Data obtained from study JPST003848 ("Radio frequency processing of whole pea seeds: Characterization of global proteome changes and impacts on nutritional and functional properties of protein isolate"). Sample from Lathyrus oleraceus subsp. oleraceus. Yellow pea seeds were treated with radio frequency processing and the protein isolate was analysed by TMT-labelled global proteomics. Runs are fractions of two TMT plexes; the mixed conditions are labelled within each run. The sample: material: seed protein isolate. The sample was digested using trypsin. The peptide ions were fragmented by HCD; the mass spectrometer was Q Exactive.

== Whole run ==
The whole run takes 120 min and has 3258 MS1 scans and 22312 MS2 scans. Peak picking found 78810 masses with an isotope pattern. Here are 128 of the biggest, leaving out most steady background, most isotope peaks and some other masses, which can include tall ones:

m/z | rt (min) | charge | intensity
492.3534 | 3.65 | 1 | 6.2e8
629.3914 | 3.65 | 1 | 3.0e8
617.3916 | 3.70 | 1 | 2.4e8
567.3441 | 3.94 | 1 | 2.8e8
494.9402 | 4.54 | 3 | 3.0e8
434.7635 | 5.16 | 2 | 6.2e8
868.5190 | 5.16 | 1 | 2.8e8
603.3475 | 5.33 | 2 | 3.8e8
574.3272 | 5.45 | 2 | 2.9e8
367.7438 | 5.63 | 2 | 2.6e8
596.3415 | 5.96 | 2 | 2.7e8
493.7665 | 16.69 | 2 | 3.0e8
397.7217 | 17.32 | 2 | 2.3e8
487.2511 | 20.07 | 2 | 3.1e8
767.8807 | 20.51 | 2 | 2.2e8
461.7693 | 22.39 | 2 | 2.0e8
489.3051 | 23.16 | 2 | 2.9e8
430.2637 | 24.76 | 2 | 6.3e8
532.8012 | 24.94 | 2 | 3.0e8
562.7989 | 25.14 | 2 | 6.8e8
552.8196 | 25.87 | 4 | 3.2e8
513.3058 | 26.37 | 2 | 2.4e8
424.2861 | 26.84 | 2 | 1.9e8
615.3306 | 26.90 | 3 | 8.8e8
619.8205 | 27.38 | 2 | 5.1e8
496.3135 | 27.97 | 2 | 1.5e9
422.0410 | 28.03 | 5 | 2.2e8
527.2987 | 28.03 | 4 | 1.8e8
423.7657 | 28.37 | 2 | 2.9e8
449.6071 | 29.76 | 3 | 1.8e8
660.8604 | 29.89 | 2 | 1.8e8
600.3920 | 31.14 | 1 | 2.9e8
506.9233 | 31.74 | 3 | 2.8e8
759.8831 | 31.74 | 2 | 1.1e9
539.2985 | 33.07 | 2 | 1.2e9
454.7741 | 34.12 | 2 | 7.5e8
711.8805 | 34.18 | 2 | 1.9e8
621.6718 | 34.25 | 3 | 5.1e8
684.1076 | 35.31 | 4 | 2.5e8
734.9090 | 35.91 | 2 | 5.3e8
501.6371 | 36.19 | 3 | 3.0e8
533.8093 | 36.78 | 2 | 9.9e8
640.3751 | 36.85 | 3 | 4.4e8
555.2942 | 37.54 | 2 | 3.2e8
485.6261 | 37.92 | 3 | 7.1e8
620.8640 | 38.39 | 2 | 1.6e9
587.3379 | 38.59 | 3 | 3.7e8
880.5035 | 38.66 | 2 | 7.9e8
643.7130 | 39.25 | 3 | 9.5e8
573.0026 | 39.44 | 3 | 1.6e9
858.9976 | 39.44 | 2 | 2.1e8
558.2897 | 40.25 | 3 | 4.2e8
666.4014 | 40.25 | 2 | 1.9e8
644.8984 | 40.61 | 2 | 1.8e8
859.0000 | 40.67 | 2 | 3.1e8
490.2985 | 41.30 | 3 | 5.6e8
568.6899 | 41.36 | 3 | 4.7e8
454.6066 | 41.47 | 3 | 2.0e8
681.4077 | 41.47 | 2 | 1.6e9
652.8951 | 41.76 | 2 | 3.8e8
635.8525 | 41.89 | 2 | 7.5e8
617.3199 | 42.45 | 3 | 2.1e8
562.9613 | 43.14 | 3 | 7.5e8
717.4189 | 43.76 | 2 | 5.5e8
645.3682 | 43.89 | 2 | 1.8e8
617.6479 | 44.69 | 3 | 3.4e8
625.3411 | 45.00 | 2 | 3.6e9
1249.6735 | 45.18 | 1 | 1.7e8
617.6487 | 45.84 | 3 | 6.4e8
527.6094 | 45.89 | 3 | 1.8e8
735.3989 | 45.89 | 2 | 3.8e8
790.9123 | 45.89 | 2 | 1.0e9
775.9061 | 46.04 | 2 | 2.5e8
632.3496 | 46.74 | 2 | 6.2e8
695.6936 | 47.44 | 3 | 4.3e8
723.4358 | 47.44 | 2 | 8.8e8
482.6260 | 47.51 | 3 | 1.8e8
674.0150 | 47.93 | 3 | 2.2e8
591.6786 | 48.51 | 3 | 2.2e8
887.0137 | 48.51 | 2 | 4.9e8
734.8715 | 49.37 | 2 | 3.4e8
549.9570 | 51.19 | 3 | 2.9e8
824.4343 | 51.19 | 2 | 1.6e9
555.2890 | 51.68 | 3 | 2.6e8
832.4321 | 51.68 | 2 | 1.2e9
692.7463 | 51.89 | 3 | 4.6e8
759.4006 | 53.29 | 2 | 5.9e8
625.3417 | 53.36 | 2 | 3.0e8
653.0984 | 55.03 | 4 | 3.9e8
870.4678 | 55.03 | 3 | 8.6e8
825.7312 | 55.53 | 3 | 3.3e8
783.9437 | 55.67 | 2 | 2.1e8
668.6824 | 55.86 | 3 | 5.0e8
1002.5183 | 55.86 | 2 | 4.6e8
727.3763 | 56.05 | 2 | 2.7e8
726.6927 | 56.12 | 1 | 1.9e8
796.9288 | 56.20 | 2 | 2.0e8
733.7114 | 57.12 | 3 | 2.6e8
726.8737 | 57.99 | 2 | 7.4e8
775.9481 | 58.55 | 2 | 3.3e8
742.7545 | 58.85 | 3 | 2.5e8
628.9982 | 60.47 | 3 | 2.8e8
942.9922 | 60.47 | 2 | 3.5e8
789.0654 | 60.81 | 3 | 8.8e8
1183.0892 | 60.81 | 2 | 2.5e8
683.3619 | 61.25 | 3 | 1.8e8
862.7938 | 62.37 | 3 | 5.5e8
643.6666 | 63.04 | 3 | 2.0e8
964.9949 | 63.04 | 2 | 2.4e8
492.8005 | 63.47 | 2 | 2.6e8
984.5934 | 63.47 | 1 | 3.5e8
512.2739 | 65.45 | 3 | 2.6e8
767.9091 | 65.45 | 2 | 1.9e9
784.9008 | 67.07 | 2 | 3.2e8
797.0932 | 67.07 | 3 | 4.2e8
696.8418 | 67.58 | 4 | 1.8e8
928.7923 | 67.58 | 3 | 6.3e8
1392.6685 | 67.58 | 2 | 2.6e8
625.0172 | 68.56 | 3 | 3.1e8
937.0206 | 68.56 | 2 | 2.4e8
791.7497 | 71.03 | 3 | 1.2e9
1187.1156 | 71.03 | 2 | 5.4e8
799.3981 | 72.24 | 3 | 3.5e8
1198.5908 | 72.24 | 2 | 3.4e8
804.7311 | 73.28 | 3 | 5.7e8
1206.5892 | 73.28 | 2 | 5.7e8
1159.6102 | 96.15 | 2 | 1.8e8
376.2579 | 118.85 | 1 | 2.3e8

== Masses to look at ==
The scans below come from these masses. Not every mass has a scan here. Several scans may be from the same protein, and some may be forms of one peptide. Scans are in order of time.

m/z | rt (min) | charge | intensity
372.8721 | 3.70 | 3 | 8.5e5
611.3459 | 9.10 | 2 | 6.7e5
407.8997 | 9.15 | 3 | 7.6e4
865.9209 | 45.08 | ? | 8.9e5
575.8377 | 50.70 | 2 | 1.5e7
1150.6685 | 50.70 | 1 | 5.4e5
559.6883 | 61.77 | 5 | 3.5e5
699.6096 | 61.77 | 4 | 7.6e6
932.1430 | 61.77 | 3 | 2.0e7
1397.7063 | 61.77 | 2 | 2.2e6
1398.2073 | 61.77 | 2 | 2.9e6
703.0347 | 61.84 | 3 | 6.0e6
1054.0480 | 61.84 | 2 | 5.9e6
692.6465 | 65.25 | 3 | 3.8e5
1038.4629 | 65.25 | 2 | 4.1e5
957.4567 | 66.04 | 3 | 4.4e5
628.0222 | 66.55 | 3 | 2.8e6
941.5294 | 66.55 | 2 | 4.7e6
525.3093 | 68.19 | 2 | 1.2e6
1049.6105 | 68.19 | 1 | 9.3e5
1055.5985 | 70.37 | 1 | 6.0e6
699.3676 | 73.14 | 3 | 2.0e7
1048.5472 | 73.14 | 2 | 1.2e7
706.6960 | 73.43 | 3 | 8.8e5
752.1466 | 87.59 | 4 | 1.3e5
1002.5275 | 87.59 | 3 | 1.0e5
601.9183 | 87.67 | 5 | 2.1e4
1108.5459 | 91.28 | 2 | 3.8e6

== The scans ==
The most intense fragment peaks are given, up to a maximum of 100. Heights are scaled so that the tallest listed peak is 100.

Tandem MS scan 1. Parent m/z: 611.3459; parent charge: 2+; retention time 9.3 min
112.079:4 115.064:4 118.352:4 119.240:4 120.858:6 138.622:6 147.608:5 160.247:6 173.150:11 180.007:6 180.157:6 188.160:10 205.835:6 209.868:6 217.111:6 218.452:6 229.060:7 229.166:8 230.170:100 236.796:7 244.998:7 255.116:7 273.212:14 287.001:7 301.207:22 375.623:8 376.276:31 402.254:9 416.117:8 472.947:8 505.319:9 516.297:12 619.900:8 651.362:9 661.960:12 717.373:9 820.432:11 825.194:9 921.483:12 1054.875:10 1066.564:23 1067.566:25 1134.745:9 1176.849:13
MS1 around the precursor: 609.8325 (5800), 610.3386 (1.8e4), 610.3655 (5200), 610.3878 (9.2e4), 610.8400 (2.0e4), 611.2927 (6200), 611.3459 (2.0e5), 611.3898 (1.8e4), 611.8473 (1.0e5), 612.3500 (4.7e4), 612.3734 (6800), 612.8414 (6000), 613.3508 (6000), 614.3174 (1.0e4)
Best hit: (+229.16)-ATGGSNEK(+229.16)
Reliability: 95%
Assigned peaks:
m/z 376.276: y1
m/z 505.319: y2
m/z 820.432: y6
m/z 921.483: y7
m/z 301.207: b1
m/z 402.254: b2
m/z 516.297: b4
m/z 717.373: b6
m/z 273.212: a1
m/z 230.170: whole tag

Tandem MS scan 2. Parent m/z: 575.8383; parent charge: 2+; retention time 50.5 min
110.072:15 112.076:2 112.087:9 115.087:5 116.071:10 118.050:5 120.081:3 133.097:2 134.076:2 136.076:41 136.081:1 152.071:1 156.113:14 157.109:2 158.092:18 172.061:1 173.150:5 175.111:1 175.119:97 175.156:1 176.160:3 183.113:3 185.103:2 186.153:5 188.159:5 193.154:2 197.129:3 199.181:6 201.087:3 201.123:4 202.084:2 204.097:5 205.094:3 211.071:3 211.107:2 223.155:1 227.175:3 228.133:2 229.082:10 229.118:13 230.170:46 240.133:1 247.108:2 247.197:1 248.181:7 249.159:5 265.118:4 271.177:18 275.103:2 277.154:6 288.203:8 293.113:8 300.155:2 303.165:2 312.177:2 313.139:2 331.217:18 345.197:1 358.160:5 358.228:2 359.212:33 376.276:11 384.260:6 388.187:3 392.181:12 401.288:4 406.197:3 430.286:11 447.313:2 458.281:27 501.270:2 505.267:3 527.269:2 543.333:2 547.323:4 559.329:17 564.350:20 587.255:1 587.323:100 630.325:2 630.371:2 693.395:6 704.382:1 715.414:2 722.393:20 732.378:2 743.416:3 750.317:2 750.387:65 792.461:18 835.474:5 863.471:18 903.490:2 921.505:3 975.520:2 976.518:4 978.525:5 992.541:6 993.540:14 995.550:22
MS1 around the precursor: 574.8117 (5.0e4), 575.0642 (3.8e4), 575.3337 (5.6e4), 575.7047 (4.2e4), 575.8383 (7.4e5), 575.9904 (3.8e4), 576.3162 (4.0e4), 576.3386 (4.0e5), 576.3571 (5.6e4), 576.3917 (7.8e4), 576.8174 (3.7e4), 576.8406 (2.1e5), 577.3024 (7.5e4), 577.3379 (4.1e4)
Best hit: (+229.16)-EVEYLLR
Reliability: 98%
Assigned peaks:
m/z 175.119: y1
m/z 288.203: y2
m/z 401.288: y3
m/z 564.350: y4
m/z 693.395: y5
m/z 792.461: y6
m/z 359.212: b1
m/z 458.281: b2
m/z 587.323: b3
m/z 750.387: b4
m/z 863.471: b5
m/z 157.109: y1-H2O
m/z 158.092: y1-NH3
m/z 271.177: y2-NH3
m/z 384.260: y3-NH3
m/z 547.323: y4-NH3
m/z 732.378: b4-H2O
m/z 331.217: a1
m/z 430.286: a2
m/z 559.329: a3
m/z 722.393: a4
m/z 835.474: a5
m/z 199.181: int(LL-CO)
m/z 201.123: int(VE-CO)
m/z 211.107: int(VE-H2O)
m/z 227.175: int(LL)
m/z 229.118: int(VE)
m/z 249.159: int(YL-CO)
m/z 265.118: int(EY-CO)
m/z 275.103: int(EY-H2O)
m/z 277.154: int(YL)
m/z 293.113: int(EY)
m/z 388.187: int(EYL-H2O)
m/z 392.181: int(VEY)
m/z 406.197: int(EYL)
m/z 505.267: int(VEYL)
m/z 112.087: R-NH3 immonium
m/z 136.076: Y immonium
m/z 230.170: whole tag

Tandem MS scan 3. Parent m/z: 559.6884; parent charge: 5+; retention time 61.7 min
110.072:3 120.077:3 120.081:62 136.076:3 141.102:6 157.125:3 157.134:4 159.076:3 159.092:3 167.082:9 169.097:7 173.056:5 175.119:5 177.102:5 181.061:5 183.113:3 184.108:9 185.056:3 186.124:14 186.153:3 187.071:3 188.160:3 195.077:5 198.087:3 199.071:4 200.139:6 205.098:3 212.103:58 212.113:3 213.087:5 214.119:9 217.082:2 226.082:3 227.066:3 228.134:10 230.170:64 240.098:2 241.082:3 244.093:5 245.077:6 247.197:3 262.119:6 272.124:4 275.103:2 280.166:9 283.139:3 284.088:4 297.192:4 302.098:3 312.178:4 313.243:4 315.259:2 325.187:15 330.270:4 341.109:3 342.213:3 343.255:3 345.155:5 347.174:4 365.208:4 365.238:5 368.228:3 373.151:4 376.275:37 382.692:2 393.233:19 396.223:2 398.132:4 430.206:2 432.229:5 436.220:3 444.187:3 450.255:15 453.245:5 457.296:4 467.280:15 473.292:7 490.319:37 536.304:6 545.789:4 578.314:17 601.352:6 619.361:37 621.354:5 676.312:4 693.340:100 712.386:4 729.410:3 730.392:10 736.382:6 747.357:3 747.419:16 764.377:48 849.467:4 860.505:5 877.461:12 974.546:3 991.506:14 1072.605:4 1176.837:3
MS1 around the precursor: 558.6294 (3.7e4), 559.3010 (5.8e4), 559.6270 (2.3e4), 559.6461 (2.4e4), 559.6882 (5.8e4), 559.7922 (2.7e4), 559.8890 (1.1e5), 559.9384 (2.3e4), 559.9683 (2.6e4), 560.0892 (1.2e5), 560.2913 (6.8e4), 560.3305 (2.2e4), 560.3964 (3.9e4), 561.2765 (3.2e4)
Best hit: (+229.16)-YGQDAINVGDEGGFAPNIQENK(+229.16)
Reliability: 99%
Assigned peaks:
m/z 376.275: y1
m/z 490.319: y2
m/z 619.361: y3
m/z 747.419: y4
m/z 860.505: y5
m/z 974.546: y6
m/z 536.304: y7++
m/z 393.233: b1
m/z 450.255: b2
m/z 578.314: b3
m/z 693.340: b4
m/z 764.377: b5
m/z 877.461: b6
m/z 991.506: b7
m/z 473.292: y2-NH3
m/z 601.352: y3-H2O
m/z 729.410: y4-H2O
m/z 730.392: y4-NH3
m/z 365.208: y4-H2O++
m/z 676.312: b4-NH3
m/z 747.357: b5-NH3
m/z 365.238: a1
m/z 736.382: a5
m/z 849.467: a6
m/z 141.102: int(AP-CO)
m/z 159.076: int(DA-CO)
m/z 169.097: int(AP)
m/z 173.056: int(GD)
m/z 177.102: int(GF-CO)
m/z 184.108: int(PN-CO)
m/z 186.124: int(NV-CO)
m/z 187.071: int(DA)
m/z 200.139: int(IN-CO)
m/z 205.098: int(GF)
m/z 212.103: int(PN)
m/z 214.119: int(NV)
m/z 217.082: int(DE-CO)
m/z 227.066: int(DE-H2O)
m/z 228.134: int(IN)
m/z 244.093: int(QD)
m/z 245.077: int(DE)
m/z 262.119: int(GGF)
m/z 272.124: int(VGD)
m/z 283.139: int(APN)
m/z 284.088: int(GDE-H2O)
m/z 302.098: int(GDE)
m/z 325.187: int(PNI)
m/z 396.223: int(APNI)
m/z 430.206: int(FAPN)
m/z 453.245: int(PNIQ)
m/z 120.081: F immonium
m/z 136.076: Y immonium
m/z 230.170: whole tag

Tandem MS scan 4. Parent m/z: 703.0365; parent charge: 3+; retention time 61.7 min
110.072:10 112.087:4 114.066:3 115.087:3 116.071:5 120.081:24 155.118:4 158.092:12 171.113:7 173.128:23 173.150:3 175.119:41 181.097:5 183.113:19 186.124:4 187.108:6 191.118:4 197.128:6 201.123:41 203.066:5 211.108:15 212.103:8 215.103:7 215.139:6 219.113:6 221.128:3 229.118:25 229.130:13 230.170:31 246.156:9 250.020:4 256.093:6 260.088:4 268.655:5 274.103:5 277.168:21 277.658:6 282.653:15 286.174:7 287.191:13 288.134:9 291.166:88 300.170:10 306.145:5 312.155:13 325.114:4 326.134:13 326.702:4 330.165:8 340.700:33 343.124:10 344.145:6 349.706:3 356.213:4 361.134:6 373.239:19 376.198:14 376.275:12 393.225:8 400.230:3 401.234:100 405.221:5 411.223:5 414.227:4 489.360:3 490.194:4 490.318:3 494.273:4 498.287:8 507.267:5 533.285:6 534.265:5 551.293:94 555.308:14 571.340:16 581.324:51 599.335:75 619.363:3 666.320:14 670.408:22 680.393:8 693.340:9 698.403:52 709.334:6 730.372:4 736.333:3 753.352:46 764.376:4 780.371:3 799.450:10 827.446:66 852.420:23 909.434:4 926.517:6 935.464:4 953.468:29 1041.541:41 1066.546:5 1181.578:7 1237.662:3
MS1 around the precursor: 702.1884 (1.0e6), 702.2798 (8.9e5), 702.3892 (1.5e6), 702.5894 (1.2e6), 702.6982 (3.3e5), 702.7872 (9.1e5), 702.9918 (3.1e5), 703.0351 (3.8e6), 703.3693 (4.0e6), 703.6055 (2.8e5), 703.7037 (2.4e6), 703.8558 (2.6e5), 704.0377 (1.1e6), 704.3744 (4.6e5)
Best hit: (+229.16)-GNPTVEVDITVSDGTFAR
Reliability: 99%
Assigned peaks:
m/z 175.119: y1
m/z 246.156: y2
m/z 393.225: y3
m/z 494.273: y4
m/z 551.293: y5
m/z 666.320: y6
m/z 753.352: y7
m/z 852.420: y8
m/z 953.468: y9
m/z 1066.546: y10
m/z 1181.578: y11
m/z 287.191: b1
m/z 401.234: b2
m/z 498.287: b3
m/z 599.335: b4
m/z 698.403: b5
m/z 827.446: b6
m/z 926.517: b7
m/z 1041.541: b8
m/z 158.092: y1-NH3
m/z 229.130: y2-NH3
m/z 376.198: y3-NH3
m/z 533.285: y5-H2O
m/z 534.265: y5-NH3
m/z 935.464: y9-H2O
m/z 581.324: b4-H2O
m/z 680.393: b5-H2O
m/z 1237.662: b10-H2O
m/z 373.239: a2
m/z 571.340: a4
m/z 670.408: a5
m/z 799.450: a6
m/z 173.128: int(TV-CO)
m/z 183.113: int(TV-H2O)
m/z 187.108: int(VS)
m/z 191.118: int(FA-CO)
m/z 197.128: int(IT-H2O)
m/z 201.123: int(TV)
m/z 203.066: int(SD)
m/z 211.108: int(VE-H2O)
m/z 212.103: int(NP)
m/z 215.103: int(VD)
m/z 215.139: int(IT)
m/z 219.113: int(FA)
m/z 229.118: int(VE)
m/z 256.093: int(DGT-H2O)
m/z 260.088: int(SDG)
m/z 274.103: int(DGT)
m/z 288.134: int(GTF-H2O)
m/z 306.145: int(GTF)
m/z 312.155: int(TVE-H2O)
m/z 326.134: int(EVD-H2O)
m/z 330.165: int(TVE)
m/z 344.145: int(EVD)
m/z 361.134: int(SDGT)
m/z 112.087: R-NH3 immonium
m/z 120.081: F immonium
m/z 230.170: whole tag

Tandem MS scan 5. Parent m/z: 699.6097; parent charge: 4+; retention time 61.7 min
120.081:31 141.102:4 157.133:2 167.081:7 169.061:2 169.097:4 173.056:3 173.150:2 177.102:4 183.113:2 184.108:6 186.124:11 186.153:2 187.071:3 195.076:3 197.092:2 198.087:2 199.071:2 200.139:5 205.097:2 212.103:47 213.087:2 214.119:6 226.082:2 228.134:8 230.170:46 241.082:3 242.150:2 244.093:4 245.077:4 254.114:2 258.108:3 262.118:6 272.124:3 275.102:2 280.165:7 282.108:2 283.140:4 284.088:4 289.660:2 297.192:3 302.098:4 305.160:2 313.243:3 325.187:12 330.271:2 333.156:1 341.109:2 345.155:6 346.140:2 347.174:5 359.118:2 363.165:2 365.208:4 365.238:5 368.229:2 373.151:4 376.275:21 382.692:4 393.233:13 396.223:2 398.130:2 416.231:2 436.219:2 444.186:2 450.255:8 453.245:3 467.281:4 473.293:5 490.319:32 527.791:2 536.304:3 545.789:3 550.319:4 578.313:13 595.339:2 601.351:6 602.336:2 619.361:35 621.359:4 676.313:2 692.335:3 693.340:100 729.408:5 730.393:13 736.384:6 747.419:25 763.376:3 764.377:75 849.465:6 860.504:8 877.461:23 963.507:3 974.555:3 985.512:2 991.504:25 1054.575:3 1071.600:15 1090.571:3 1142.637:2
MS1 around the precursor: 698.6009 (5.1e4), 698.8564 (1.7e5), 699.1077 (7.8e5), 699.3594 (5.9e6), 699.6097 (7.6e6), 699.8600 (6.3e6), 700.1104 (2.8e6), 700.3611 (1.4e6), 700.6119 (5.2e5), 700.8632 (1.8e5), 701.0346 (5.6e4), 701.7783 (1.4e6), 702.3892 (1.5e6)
Best hit: (+229.16)-YGQDAINVGDEGGFAPNIQENK(+229.16) as its M+1 isotope
Reliability: 99%
Assigned peaks:
m/z 376.275: y1
m/z 490.319: y2
m/z 619.361: y3
m/z 747.419: y4
m/z 860.504: y5
m/z 974.555: y6
m/z 1071.600: y7
m/z 536.304: y7++
m/z 1142.637: y8
m/z 393.233: b1
m/z 450.255: b2
m/z 578.313: b3
m/z 693.340: b4
m/z 764.377: b5
m/z 877.461: b6
m/z 991.504: b7
m/z 1090.571: b8
m/z 473.293: y2-NH3
m/z 601.351: y3-H2O
m/z 602.336: y3-NH3
m/z 729.408: y4-H2O
m/z 730.393: y4-NH3
m/z 365.208: y4-H2O++
m/z 1054.575: y7-NH3
m/z 527.791: y7-NH3++
m/z 676.313: b4-NH3
m/z 365.238: a1
m/z 550.319: a3
m/z 736.384: a5
m/z 849.465: a6
m/z 963.507: a7
m/z 141.102: int(AP-CO)
m/z 169.097: int(AP)
m/z 173.056: int(GD)
m/z 177.102: int(GF-CO)
m/z 184.108: int(PN-CO)
m/z 186.124: int(NV-CO)
m/z 187.071: int(DA)
m/z 200.139: int(IN-CO)
m/z 205.097: int(GF)
m/z 212.103: int(PN)
m/z 214.119: int(NV)
m/z 228.134: int(IN)
m/z 242.150: int(IQ)
m/z 244.093: int(QD)
m/z 245.077: int(DE)
m/z 258.108: int(QE)
m/z 262.118: int(GGF)
m/z 272.124: int(VGD)
m/z 283.140: int(APN)
m/z 284.088: int(GDE-H2O)
m/z 302.098: int(GDE)
m/z 325.187: int(PNI)
m/z 333.156: int(GGFA)
m/z 359.118: int(GDEG)
m/z 396.223: int(APNI)
m/z 453.245: int(PNIQ)
m/z 120.081: F immonium
m/z 230.170: whole tag

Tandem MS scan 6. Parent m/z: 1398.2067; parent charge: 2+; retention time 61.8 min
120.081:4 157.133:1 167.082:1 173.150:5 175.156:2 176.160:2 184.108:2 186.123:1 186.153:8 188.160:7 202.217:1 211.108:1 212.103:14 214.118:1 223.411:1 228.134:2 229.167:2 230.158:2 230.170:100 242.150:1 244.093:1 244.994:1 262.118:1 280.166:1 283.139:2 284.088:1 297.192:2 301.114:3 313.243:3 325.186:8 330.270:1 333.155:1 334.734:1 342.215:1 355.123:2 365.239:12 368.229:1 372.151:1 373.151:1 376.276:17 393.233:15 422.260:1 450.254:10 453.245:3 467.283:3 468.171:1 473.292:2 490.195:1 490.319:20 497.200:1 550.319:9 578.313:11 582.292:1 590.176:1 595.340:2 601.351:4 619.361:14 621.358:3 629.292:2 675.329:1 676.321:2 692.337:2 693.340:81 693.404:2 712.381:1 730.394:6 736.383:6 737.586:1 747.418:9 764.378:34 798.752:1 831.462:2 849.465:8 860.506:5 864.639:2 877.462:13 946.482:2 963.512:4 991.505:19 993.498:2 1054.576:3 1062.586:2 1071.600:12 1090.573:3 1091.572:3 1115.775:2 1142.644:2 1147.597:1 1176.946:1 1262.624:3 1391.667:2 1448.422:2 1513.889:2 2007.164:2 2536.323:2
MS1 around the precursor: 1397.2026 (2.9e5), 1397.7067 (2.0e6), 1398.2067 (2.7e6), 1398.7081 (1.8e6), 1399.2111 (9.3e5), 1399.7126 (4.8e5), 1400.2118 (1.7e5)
Best hit: (+229.16)-YGQDAINVGDEGGFAPNIQENK(+229.16) as its M+1 isotope
Reliability: 99%
Assigned peaks:
m/z 376.276: y1
m/z 490.319: y2
m/z 619.361: y3
m/z 747.418: y4
m/z 860.506: y5
m/z 1071.600: y7
m/z 1142.644: y8
m/z 393.233: b1
m/z 450.254: b2
m/z 578.313: b3
m/z 693.340: b4
m/z 764.378: b5
m/z 877.462: b6
m/z 991.505: b7
m/z 1090.573: b8
m/z 1147.597: b9
m/z 1262.624: b10
m/z 1391.667: b11
m/z 473.292: y2-NH3
m/z 601.351: y3-H2O
m/z 730.394: y4-NH3
m/z 1054.576: y7-NH3
m/z 675.329: b4-H2O
m/z 676.321: b4-NH3
m/z 365.239: a1
m/z 422.260: a2
m/z 550.319: a3
m/z 736.383: a5
m/z 849.465: a6
m/z 963.512: a7
m/z 184.108: int(PN-CO)
m/z 186.123: int(NV-CO)
m/z 212.103: int(PN)
m/z 214.118: int(NV)
m/z 228.134: int(IN)
m/z 242.150: int(IQ)
m/z 244.093: int(QD)
m/z 262.118: int(GGF)
m/z 283.139: int(APN)
m/z 301.114: int(GQD)
m/z 325.186: int(PNI)
m/z 333.155: int(GGFA)
m/z 372.151: int(QEN)
m/z 453.245: int(PNIQ)
m/z 582.292: int(PNIQE)
m/z 120.081: F immonium
m/z 230.170: whole tag
m/z 1091.572: b8 13C

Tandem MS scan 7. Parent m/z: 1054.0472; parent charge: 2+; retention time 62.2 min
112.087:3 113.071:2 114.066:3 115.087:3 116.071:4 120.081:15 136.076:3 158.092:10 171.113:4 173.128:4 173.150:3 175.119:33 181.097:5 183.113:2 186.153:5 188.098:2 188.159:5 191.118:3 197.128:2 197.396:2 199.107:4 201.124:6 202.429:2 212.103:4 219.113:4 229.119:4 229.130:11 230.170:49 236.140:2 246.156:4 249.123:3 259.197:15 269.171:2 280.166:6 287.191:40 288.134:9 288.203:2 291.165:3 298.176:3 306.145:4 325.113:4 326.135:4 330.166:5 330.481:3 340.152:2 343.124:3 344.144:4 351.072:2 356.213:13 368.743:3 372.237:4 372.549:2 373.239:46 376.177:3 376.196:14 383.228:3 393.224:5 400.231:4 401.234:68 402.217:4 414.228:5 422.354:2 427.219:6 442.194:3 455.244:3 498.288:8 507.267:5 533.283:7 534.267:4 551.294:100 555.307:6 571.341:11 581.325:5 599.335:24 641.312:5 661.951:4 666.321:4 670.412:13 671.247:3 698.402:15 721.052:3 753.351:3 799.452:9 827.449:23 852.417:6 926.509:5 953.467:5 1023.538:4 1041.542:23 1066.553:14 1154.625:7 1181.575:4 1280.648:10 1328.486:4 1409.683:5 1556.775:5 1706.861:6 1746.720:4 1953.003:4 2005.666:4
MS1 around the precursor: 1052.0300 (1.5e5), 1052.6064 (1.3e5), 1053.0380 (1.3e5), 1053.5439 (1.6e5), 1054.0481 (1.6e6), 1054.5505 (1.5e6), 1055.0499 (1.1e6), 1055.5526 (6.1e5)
The same neutral mass as scan 4, at another charge and at about the same time. Recurring here: scan 4's y3, y5, y6, y7, y8, y9, y10 and y11.
Best hit: (+229.16)-GNPTVEVDITVSDGTFAR
Reliability: 99%
Assigned peaks:
m/z 175.119: y1
m/z 246.156: y2
m/z 393.224: y3
m/z 551.294: y5
m/z 666.321: y6
m/z 753.351: y7
m/z 852.417: y8
m/z 953.467: y9
m/z 1066.553: y10
m/z 1181.575: y11
m/z 1280.648: y12
m/z 1409.683: y13
m/z 1706.861: y16
m/z 287.191: b1
m/z 401.234: b2
m/z 498.288: b3
m/z 599.335: b4
m/z 698.402: b5
m/z 827.449: b6
m/z 926.509: b7
m/z 1041.542: b8
m/z 1154.625: b9
m/z 158.092: y1-NH3
m/z 229.130: y2-NH3
m/z 376.196: y3-NH3
m/z 533.283: y5-H2O
m/z 534.267: y5-NH3
m/z 383.228: b2-H2O
m/z 581.325: b4-H2O
m/z 1023.538: b8-H2O
m/z 259.197: a1
m/z 373.239: a2
m/z 571.341: a4
m/z 670.412: a5
m/z 799.452: a6
m/z 171.113: int(PT-CO)
m/z 173.128: int(TV-CO)
m/z 181.097: int(PT-H2O)
m/z 183.113: int(TV-H2O)
m/z 191.118: int(FA-CO)
m/z 199.107: int(PT)
m/z 201.124: int(TV)
m/z 212.103: int(NP)
m/z 219.113: int(FA)
m/z 229.119: int(VE)
m/z 249.123: int(TF)
m/z 280.166: int(PTV-H2O)
m/z 288.134: int(GTF-H2O)
m/z 298.176: int(PTV)
m/z 306.145: int(GTF)
m/z 326.135: int(EVD-H2O)
m/z 330.166: int(TVE)
m/z 344.144: int(EVD)
m/z 427.219: int(PTVE)
m/z 641.312: int(PTVEVD)
m/z 112.087: R-NH3 immonium
m/z 120.081: F immonium
m/z 230.170: whole tag

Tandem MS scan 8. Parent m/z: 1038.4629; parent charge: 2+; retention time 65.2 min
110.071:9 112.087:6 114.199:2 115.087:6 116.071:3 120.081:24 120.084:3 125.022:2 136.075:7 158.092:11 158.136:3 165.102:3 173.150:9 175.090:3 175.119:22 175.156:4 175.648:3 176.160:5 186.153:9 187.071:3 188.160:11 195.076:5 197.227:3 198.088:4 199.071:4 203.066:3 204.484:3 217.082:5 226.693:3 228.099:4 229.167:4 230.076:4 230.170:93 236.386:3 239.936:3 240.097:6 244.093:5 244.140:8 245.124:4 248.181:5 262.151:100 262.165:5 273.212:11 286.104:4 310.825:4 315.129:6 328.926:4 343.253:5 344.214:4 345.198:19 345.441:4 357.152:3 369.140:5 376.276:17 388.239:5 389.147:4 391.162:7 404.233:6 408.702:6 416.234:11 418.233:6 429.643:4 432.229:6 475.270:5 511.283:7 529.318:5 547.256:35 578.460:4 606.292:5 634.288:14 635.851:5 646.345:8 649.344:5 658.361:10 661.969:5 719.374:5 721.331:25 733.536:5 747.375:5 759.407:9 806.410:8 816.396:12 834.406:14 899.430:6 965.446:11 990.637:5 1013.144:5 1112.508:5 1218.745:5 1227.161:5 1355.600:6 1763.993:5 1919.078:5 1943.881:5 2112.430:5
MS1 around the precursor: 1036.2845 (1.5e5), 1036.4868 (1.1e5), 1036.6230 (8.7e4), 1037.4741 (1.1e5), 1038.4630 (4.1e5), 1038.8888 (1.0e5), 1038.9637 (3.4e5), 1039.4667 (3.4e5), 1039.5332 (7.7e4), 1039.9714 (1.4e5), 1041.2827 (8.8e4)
Best hit: (+229.16)-DSDSLSMFQDAMAADSR
Reliability: 99%
Assigned peaks:
m/z 175.119: y1
m/z 262.151: y2
m/z 721.331: y7
m/z 345.198: b1
m/z 432.229: b2
m/z 547.256: b3
m/z 634.288: b4
m/z 747.375: b5
m/z 834.406: b6
m/z 965.446: b7
m/z 1112.508: b8
m/z 1355.600: b10
m/z 158.092: y1-NH3
m/z 244.140: y2-H2O
m/z 245.124: y2-NH3
m/z 816.396: b6-H2O
m/z 404.233: a2
m/z 606.292: a4
m/z 719.374: a5
m/z 806.410: a6
m/z 315.129: int(QDA)
m/z 389.147: int(DAMA)
m/z 391.162: int(FQD)
m/z 112.087: R-NH3 immonium
m/z 120.081: F immonium
m/z 230.170: whole tag

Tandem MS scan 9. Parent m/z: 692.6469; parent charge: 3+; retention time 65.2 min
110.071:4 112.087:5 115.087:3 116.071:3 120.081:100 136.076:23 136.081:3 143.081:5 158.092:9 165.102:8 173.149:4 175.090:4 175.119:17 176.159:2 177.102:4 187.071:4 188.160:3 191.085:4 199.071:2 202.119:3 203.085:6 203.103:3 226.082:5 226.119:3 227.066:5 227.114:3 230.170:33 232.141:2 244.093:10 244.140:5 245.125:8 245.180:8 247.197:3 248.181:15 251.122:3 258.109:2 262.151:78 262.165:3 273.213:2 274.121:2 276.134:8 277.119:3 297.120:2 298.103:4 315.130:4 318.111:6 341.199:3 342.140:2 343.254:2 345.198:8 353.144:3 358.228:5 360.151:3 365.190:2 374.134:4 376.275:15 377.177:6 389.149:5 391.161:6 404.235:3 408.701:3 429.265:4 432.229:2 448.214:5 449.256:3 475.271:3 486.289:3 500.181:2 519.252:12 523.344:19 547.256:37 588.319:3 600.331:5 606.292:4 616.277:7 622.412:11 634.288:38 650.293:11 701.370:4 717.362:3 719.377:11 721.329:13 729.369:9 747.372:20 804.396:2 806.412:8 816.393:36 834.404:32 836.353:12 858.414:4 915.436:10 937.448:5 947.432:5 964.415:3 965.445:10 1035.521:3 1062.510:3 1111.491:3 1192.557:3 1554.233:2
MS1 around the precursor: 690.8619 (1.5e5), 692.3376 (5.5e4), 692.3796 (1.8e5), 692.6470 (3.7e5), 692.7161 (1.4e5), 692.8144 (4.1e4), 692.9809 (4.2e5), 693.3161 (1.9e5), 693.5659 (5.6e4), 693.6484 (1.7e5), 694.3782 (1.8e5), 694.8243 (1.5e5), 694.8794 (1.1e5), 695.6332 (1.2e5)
The same neutral mass as scan 8, at another charge and at about the same time. The peaks in common include that scan's b3, b4, b5, b6, b7, y1, y2 and y7.
Best hit: (+229.16)-DSDSLSMFQDAMAADSR
Reliability: 99%
Assigned peaks:
m/z 175.119: y1
m/z 262.151: y2
m/z 377.177: y3
m/z 448.214: y4
m/z 519.252: y5
m/z 650.293: y6
m/z 721.329: y7
m/z 836.353: y8
m/z 964.415: y9
m/z 1111.491: y10
m/z 345.198: b1
m/z 432.229: b2
m/z 547.256: b3
m/z 634.288: b4
m/z 747.372: b5
m/z 834.404: b6
m/z 965.445: b7
m/z 158.092: y1-NH3
m/z 244.140: y2-H2O
m/z 245.125: y2-NH3
m/z 360.151: y3-NH3
m/z 251.122: y5-H2O++
m/z 616.277: b4-H2O
m/z 816.393: b6-H2O
m/z 947.432: b7-H2O
m/z 404.235: a2
m/z 606.292: a4
m/z 719.377: a5
m/z 806.412: a6
m/z 937.448: a7
m/z 115.087: int(AA-CO)
m/z 143.081: int(AA)
m/z 175.090: int(AM-CO)
m/z 187.071: int(DA)
m/z 203.085: int(AM)
m/z 244.093: int(QD)
m/z 258.109: int(AAD)
m/z 274.121: int(AMA)
m/z 276.134: int(FQ)
m/z 315.130: int(QDA)
m/z 318.111: int(DAM)
m/z 389.149: int(DAMA)
m/z 391.161: int(FQD)
m/z 112.087: R-NH3 immonium
m/z 120.081: F immonium
m/z 230.170: whole tag

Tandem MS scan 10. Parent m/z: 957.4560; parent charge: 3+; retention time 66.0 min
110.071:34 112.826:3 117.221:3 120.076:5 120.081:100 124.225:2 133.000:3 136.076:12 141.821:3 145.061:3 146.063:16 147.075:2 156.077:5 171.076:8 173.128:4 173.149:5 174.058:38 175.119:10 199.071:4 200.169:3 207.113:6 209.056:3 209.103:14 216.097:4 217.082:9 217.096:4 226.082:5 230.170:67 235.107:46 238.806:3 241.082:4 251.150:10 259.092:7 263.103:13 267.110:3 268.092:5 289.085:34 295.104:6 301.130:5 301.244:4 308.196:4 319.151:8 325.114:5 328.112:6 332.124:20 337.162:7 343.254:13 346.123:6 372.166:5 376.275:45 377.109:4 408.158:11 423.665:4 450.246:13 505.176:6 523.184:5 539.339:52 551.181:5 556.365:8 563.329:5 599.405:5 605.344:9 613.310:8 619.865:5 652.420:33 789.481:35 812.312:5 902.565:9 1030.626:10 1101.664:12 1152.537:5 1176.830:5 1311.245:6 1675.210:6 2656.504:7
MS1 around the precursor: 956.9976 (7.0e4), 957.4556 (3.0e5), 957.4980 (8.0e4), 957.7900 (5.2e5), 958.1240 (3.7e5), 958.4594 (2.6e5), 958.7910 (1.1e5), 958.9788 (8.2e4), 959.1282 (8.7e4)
Best hit: (+42.01)-MDFSTNGSEESELYHAQIHLYK(+229.16)
Reliability: 99%
Assigned peaks:
m/z 376.275: y1
m/z 539.339: y2
m/z 652.420: y3
m/z 789.481: y4
m/z 902.565: y5
m/z 1030.626: y6
m/z 1101.664: y7
m/z 619.865: y8++
m/z 174.058: b1
m/z 289.085: b2
m/z 523.184: b4
m/z 505.176: b4-H2O
m/z 146.063: a1
m/z 408.158: a3
m/z 145.061: int(GS)
m/z 199.071: int(SE-H2O)
m/z 207.113: int(FS-CO)
m/z 209.103: int(HA)
m/z 216.097: int(TN)
m/z 217.082: int(SE)
m/z 217.096: int(FS-H2O)
m/z 235.107: int(FS)
m/z 241.082: int(EE-H2O)
m/z 251.150: int(IH)
m/z 259.092: int(EE)
m/z 263.103: int(DF)
m/z 301.130: int(YH)
m/z 328.112: int(SEE-H2O)
m/z 337.162: int(HAQ)
m/z 346.123: int(SEE)
m/z 372.166: int(YHA)
m/z 450.246: int(HAQI)
m/z 110.071: H immonium
m/z 120.081: F immonium
m/z 136.076: Y immonium
m/z 230.170: whole tag

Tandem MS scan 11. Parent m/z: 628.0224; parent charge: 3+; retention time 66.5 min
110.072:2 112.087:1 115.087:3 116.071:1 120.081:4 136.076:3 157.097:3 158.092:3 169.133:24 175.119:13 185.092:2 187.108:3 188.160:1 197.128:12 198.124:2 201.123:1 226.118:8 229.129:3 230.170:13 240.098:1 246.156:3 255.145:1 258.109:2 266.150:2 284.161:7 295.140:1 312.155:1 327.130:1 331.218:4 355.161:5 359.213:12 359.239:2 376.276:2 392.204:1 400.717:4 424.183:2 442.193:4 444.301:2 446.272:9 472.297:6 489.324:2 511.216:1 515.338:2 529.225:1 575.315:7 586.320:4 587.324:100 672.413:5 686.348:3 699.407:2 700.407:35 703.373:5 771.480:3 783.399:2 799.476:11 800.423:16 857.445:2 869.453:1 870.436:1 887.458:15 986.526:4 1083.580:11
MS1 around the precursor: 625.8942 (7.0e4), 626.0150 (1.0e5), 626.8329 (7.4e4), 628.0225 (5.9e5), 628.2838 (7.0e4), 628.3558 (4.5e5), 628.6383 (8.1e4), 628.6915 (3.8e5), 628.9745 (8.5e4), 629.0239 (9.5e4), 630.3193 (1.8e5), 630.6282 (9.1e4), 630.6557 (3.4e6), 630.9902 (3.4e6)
Best hit: (+229.16)-ELDLVPVSPQESLAR
Reliability: 99%
Assigned peaks:
m/z 175.119: y1
m/z 246.156: y2
m/z 359.239: y3
m/z 446.272: y4
m/z 575.315: y5
m/z 703.373: y6
m/z 800.423: y7
m/z 400.717: y7++
m/z 887.458: y8
m/z 986.526: y9
m/z 1083.580: y10
m/z 359.213: b1
m/z 472.297: b2
m/z 587.324: b3
m/z 700.407: b4
m/z 799.476: b5
m/z 158.092: y1-NH3
m/z 229.129: y2-NH3
m/z 686.348: y6-NH3
m/z 783.399: y7-NH3
m/z 392.204: y7-NH3++
m/z 869.453: y8-H2O
m/z 870.436: y8-NH3
m/z 331.218: a1
m/z 444.301: a2
m/z 672.413: a4
m/z 771.480: a5
m/z 157.097: int(SP-CO)
m/z 169.133: int(VP-CO)
m/z 185.092: int(SP)
m/z 187.108: int(VS)
m/z 197.128: int(VP)
m/z 198.124: int(PQ-CO)
m/z 201.123: int(SL)
m/z 226.118: int(PQ)
m/z 240.098: int(QE-H2O)
m/z 258.109: int(QE)
m/z 266.150: int(PVS-H2O)
m/z 284.161: int(PVS)
m/z 355.161: int(PQE)
m/z 442.193: int(SPQE)
m/z 112.087: R-NH3 immonium
m/z 230.170: whole tag

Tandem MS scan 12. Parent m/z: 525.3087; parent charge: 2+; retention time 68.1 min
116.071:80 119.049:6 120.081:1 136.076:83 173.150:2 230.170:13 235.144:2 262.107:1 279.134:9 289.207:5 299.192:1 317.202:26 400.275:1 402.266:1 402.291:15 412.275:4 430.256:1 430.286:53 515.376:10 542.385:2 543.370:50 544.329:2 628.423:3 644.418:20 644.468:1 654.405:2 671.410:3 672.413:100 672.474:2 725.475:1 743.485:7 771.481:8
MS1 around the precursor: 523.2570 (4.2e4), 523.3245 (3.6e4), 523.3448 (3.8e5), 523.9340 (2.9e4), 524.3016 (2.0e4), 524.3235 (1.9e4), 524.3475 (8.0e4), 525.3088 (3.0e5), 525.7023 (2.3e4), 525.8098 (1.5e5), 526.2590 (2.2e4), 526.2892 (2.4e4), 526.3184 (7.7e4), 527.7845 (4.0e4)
Best hit: (+229.16)-SLIEVYP
Reliability: 99%
Assigned peaks:
m/z 116.071: y1
m/z 279.134: y2
m/z 317.202: b1
m/z 430.286: b2
m/z 543.370: b3
m/z 672.413: b4
m/z 771.481: b5
m/z 412.275: b2-H2O
m/z 654.405: b4-H2O
m/z 289.207: a1
m/z 402.291: a2
m/z 515.376: a3
m/z 644.418: a4
m/z 743.485: a5
m/z 136.076: Y immonium
m/z 230.170: whole tag

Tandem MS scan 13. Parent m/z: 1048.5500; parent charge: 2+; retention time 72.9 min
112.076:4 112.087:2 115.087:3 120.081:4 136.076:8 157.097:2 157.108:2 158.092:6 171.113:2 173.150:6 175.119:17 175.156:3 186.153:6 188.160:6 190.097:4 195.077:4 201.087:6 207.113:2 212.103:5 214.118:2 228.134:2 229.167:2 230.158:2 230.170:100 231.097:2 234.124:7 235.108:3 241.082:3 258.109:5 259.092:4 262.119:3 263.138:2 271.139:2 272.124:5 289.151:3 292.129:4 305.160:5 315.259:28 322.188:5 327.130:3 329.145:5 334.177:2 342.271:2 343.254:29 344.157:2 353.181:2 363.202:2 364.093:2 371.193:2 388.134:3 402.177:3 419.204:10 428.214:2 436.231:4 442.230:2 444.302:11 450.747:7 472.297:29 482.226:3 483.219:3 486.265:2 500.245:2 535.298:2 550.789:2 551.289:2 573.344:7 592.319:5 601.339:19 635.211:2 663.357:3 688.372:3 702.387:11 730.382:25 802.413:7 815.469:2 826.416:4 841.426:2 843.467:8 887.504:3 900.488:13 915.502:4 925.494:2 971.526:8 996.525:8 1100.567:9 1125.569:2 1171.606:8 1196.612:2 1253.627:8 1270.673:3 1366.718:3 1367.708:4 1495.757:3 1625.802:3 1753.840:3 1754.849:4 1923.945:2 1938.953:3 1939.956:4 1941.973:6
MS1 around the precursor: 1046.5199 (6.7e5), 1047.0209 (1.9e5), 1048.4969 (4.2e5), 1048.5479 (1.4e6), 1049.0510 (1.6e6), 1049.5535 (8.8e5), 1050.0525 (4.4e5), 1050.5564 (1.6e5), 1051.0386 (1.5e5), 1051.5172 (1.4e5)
Best hit: (+229.16)-IEEELGAEAVYAGVNFR
Reliability: 99%
Assigned peaks:
m/z 175.119: y1
m/z 322.188: y2
m/z 436.231: y3
m/z 535.298: y4
m/z 592.319: y5
m/z 663.357: y6
m/z 826.416: y7
m/z 925.494: y8
m/z 996.525: y9
m/z 1125.569: y10
m/z 1196.612: y11
m/z 1253.627: y12
m/z 1366.718: y13
m/z 1495.757: y14
m/z 1753.840: y16
m/z 343.254: b1
m/z 472.297: b2
m/z 601.339: b3
m/z 730.382: b4
m/z 843.467: b5
m/z 900.488: b6
m/z 971.526: b7
m/z 1100.567: b8
m/z 1171.606: b9
m/z 1270.673: b10
m/z 157.108: y1-H2O
m/z 158.092: y1-NH3
m/z 305.160: y2-NH3
m/z 419.204: y3-NH3
m/z 315.259: a1
m/z 444.302: a2
m/z 573.344: a3
m/z 702.387: a4
m/z 815.469: a5
m/z 157.097: int(GV)
m/z 171.113: int(LG)
m/z 201.087: int(AE)
m/z 207.113: int(YA-CO)
m/z 214.118: int(VN)
m/z 228.134: int(AGV)
m/z 231.097: int(EE-CO)
m/z 234.124: int(NF-CO)
m/z 235.108: int(YA)
m/z 241.082: int(EE-H2O)
m/z 258.109: int(GAE)
m/z 259.092: int(EE)
m/z 262.119: int(NF)
m/z 263.138: int(VY)
m/z 271.139: int(GVN)
m/z 272.124: int(AEA)
m/z 292.129: int(YAG)
m/z 329.145: int(GAEA)
m/z 334.177: int(AVY)
m/z 371.193: int(ELGA)
m/z 388.134: int(EEE)
m/z 112.087: R-NH3 immonium
m/z 120.081: F immonium
m/z 136.076: Y immonium
m/z 230.170: whole tag
m/z 1754.849: y16 13C

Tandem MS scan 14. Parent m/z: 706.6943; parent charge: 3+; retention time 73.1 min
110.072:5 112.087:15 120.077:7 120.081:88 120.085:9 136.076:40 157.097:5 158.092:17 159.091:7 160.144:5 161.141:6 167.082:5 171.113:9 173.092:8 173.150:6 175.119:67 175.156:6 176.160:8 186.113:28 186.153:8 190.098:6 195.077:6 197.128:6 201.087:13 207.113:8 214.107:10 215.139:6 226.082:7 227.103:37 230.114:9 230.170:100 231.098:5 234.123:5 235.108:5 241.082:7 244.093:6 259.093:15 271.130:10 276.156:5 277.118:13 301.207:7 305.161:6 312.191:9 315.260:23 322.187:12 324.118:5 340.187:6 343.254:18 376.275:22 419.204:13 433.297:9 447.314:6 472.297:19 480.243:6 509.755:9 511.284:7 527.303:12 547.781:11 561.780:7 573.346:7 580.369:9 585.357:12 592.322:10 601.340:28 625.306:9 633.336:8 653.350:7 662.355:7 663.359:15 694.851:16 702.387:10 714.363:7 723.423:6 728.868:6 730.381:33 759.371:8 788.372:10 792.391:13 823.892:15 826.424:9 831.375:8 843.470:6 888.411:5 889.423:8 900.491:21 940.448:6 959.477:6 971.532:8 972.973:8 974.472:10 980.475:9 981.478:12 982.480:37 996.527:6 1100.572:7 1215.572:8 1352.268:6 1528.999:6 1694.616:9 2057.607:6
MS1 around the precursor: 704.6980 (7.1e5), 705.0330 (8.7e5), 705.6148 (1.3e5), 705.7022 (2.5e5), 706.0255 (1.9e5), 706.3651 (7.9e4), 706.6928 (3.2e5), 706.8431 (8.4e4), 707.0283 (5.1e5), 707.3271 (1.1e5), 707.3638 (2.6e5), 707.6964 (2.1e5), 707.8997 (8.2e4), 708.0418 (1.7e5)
Compared with scan 13, the neutral mass is about 21.98 Da heavier. The peaks in common include scan 13's b6, b7, y1, y2, y5, y6, y7 and y9.
Best hit: (+229.16)-IEEELGAEAVYAGVNFR + a sodium ion in place of a proton (+21.982 Da) (site open)
Reliability: 90%
Assigned peaks:
m/z 175.119: y1
m/z 322.187: y2
m/z 592.322: y5
m/z 663.359: y6
m/z 826.424: y7
m/z 996.527: y9
m/z 694.851: y13++
m/z 759.371: y14++
m/z 823.892: y15++
m/z 888.411: y16++
m/z 343.254: b1
m/z 472.297: b2
m/z 601.340: b3
m/z 730.381: b4
m/z 843.470: b5
m/z 900.491: b6
m/z 971.532: b7
m/z 158.092: y1-NH3
m/z 305.161: y2-NH3
m/z 419.204: y3-NH3
m/z 315.260: a1
m/z 573.346: a3
m/z 702.387: a4
m/z 112.087: R-NH3 immonium
m/z 120.081: F immonium
m/z 136.076: Y immonium
m/z 230.170: whole tag

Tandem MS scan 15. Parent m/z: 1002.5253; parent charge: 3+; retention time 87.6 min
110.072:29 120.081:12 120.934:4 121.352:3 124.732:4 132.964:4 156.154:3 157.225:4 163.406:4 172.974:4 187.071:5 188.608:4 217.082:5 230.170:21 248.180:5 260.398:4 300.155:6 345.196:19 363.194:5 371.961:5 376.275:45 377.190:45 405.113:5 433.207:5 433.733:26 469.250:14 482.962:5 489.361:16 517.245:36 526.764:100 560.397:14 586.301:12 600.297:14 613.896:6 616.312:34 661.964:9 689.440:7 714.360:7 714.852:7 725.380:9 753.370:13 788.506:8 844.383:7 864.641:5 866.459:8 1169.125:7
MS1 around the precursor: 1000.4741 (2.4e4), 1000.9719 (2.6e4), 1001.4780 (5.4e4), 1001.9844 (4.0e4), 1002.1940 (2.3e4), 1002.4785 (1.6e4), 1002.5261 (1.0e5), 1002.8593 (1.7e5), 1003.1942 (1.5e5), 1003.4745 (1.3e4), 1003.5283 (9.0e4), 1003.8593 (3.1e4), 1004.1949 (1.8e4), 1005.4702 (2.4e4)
Best hit: (+229.16)-N(+0.98)GDVHLADFVESEFLGEQVEAIK(+229.16)
Reliability: 99%
Assigned peaks:
m/z 376.275: y1
m/z 489.361: y2
m/z 560.397: y3
m/z 689.440: y4
m/z 788.506: y5
m/z 345.196: b1
m/z 517.245: b3
m/z 616.312: b4
m/z 753.370: b5
m/z 377.190: b5++
m/z 866.459: b6
m/z 433.733: b6++
m/z 469.250: b7++
m/z 526.764: b8++
m/z 600.297: b9++
m/z 714.360: b11++
m/z 725.380: a5
m/z 187.071: int(AD)
m/z 217.082: int(ES)
m/z 300.155: int(LAD)
m/z 433.207: int(ADFV)
m/z 110.072: H immonium
m/z 120.081: F immonium
m/z 230.170: whole tag

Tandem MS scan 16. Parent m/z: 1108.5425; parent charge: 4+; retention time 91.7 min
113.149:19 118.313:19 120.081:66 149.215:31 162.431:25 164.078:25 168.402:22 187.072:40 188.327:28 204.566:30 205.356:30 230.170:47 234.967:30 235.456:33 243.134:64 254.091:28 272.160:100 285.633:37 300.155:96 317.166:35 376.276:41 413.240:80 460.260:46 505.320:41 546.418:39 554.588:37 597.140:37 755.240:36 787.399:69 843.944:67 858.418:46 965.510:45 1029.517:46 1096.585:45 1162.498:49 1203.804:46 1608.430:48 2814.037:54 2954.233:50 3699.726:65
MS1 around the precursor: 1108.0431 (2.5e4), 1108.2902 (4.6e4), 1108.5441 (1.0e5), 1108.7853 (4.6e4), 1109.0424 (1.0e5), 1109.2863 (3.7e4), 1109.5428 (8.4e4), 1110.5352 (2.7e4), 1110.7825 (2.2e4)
Best hit: (+229.16)-TEPWDGK(+229.16)DGEIIEEDEFSLEELMGEDASSK(+229.16)DEL as its M+1 isotope
Reliability: 60%
Lower-ranked matches: none of these (confidence 40%)
Assigned peaks:
m/z 460.260: b2
m/z 858.418: b5
m/z 787.399: b10++
m/z 843.944: b11++
m/z 1029.517: b14++
m/z 243.134: y2-H2O
m/z 300.155: int(GEI)
m/z 413.240: int(GEII)
m/z 120.081: F immonium
m/z 230.170: whole tag

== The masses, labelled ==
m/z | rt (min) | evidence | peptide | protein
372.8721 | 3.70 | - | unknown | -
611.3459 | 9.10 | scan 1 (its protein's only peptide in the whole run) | (+229.16)-ATGGSNEK(+229.16) | protein disulfide-isomerase (A0A9D4Y8K6) (rests on one peptide)
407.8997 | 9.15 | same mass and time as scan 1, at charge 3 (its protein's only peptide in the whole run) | (+229.16)-ATGGSNEK(+229.16) | protein disulfide-isomerase (A0A9D4Y8K6) (rests on one peptide)
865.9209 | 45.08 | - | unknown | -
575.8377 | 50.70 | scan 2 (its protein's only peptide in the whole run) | (+229.16)-EVEYLLR | RBCS.3A (or a close relative) (rests on one peptide)
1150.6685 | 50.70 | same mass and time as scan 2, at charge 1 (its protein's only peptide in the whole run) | (+229.16)-EVEYLLR | RBCS.3A (or a close relative) (rests on one peptide)
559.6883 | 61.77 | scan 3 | (+229.16)-YGQDAINVGDEGGFAPNIQENK(+229.16) | phosphopyruvate hydratase (A0A9D4XT24)
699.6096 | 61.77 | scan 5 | (+229.16)-YGQDAINVGDEGGFAPNIQENK(+229.16) as its M+1 isotope | phosphopyruvate hydratase (A0A9D4XT24)
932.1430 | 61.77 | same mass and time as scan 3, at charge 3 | (+229.16)-YGQDAINVGDEGGFAPNIQENK(+229.16) | phosphopyruvate hydratase (A0A9D4XT24)
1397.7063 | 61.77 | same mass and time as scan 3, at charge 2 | (+229.16)-YGQDAINVGDEGGFAPNIQENK(+229.16) | phosphopyruvate hydratase (A0A9D4XT24)
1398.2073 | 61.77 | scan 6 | (+229.16)-YGQDAINVGDEGGFAPNIQENK(+229.16) as its M+1 isotope | phosphopyruvate hydratase (A0A9D4XT24)
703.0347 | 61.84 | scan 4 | (+229.16)-GNPTVEVDITVSDGTFAR | phosphopyruvate hydratase (A0A9D4XT24)
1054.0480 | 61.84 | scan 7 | (+229.16)-GNPTVEVDITVSDGTFAR | phosphopyruvate hydratase (A0A9D4XT24)
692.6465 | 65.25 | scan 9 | (+229.16)-DSDSLSMFQDAMAADSR | HMM1
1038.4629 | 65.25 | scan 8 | (+229.16)-DSDSLSMFQDAMAADSR | HMM1
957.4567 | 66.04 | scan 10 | (+42.01)-MDFSTNGSEESELYHAQIHLYK(+229.16) | HMM1 (or a close relative)
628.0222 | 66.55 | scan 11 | (+229.16)-ELDLVPVSPQESLAR | Ferritin (A0A9D4Y7B2)
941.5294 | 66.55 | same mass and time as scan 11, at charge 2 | (+229.16)-ELDLVPVSPQESLAR | Ferritin (A0A9D4Y7B2)
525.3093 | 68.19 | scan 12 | (+229.16)-SLIEVYP | HMM1 (or a close relative)
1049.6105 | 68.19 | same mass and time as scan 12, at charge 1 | (+229.16)-SLIEVYP | HMM1 (or a close relative)
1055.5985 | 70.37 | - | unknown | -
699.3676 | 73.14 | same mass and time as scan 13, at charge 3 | (+229.16)-IEEELGAEAVYAGVNFR | phosphopyruvate hydratase (A0A9D4XT24)
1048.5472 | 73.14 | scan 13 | (+229.16)-IEEELGAEAVYAGVNFR | phosphopyruvate hydratase (A0A9D4XT24)
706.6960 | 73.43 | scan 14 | (+229.16)-IEEELGAEAVYAGVNFR + a sodium ion in place of a proton (+21.982 Da) (site open) | phosphopyruvate hydratase (A0A9D4XT24)
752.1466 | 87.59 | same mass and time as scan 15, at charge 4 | (+229.16)-N(+0.98)GDVHLADFVESEFLGEQVEAIK(+229.16) | Ferritin (A0A9D4Y7B2)
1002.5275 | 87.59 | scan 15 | (+229.16)-N(+0.98)GDVHLADFVESEFLGEQVEAIK(+229.16) | Ferritin (A0A9D4Y7B2)
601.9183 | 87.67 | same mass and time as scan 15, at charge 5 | (+229.16)-N(+0.98)GDVHLADFVESEFLGEQVEAIK(+229.16) | Ferritin (A0A9D4Y7B2)
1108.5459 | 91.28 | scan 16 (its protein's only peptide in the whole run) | (+229.16)-TEPWDGK(+229.16)DGEIIEEDEFSLEELMGEDASSK(+229.16)DEL as its M+1 isotope (uncertain) | protein disulfide-isomerase (A0A9D4Y8K6), if the peptide is right (rests on one peptide)

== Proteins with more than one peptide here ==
- Scans 3, 4, 5, 6, 7, 13 and 14: 3 peptides of phosphopyruvate hydratase (KIW84_031434, A0A9D4XT24). These scans cover residues 17-34, 205-226 and 422-438 of its 444 residues.
- Scans 8, 9, 10 and 12: 3 peptides of (+)-6a-hydroxymaackiain 3-O-methyltransferase 1 (HMM1, O24305). These scans cover residues 1-22, 164-180 and 354-360 of its 360 residues. 2 of the peptides could also come from a close relative.
- Scans 11 and 15: 2 peptides of Ferritin (KIW84_021039, A0A9D4Y7B2). These scans cover residues 103-117 and 236-258 of its 284 residues.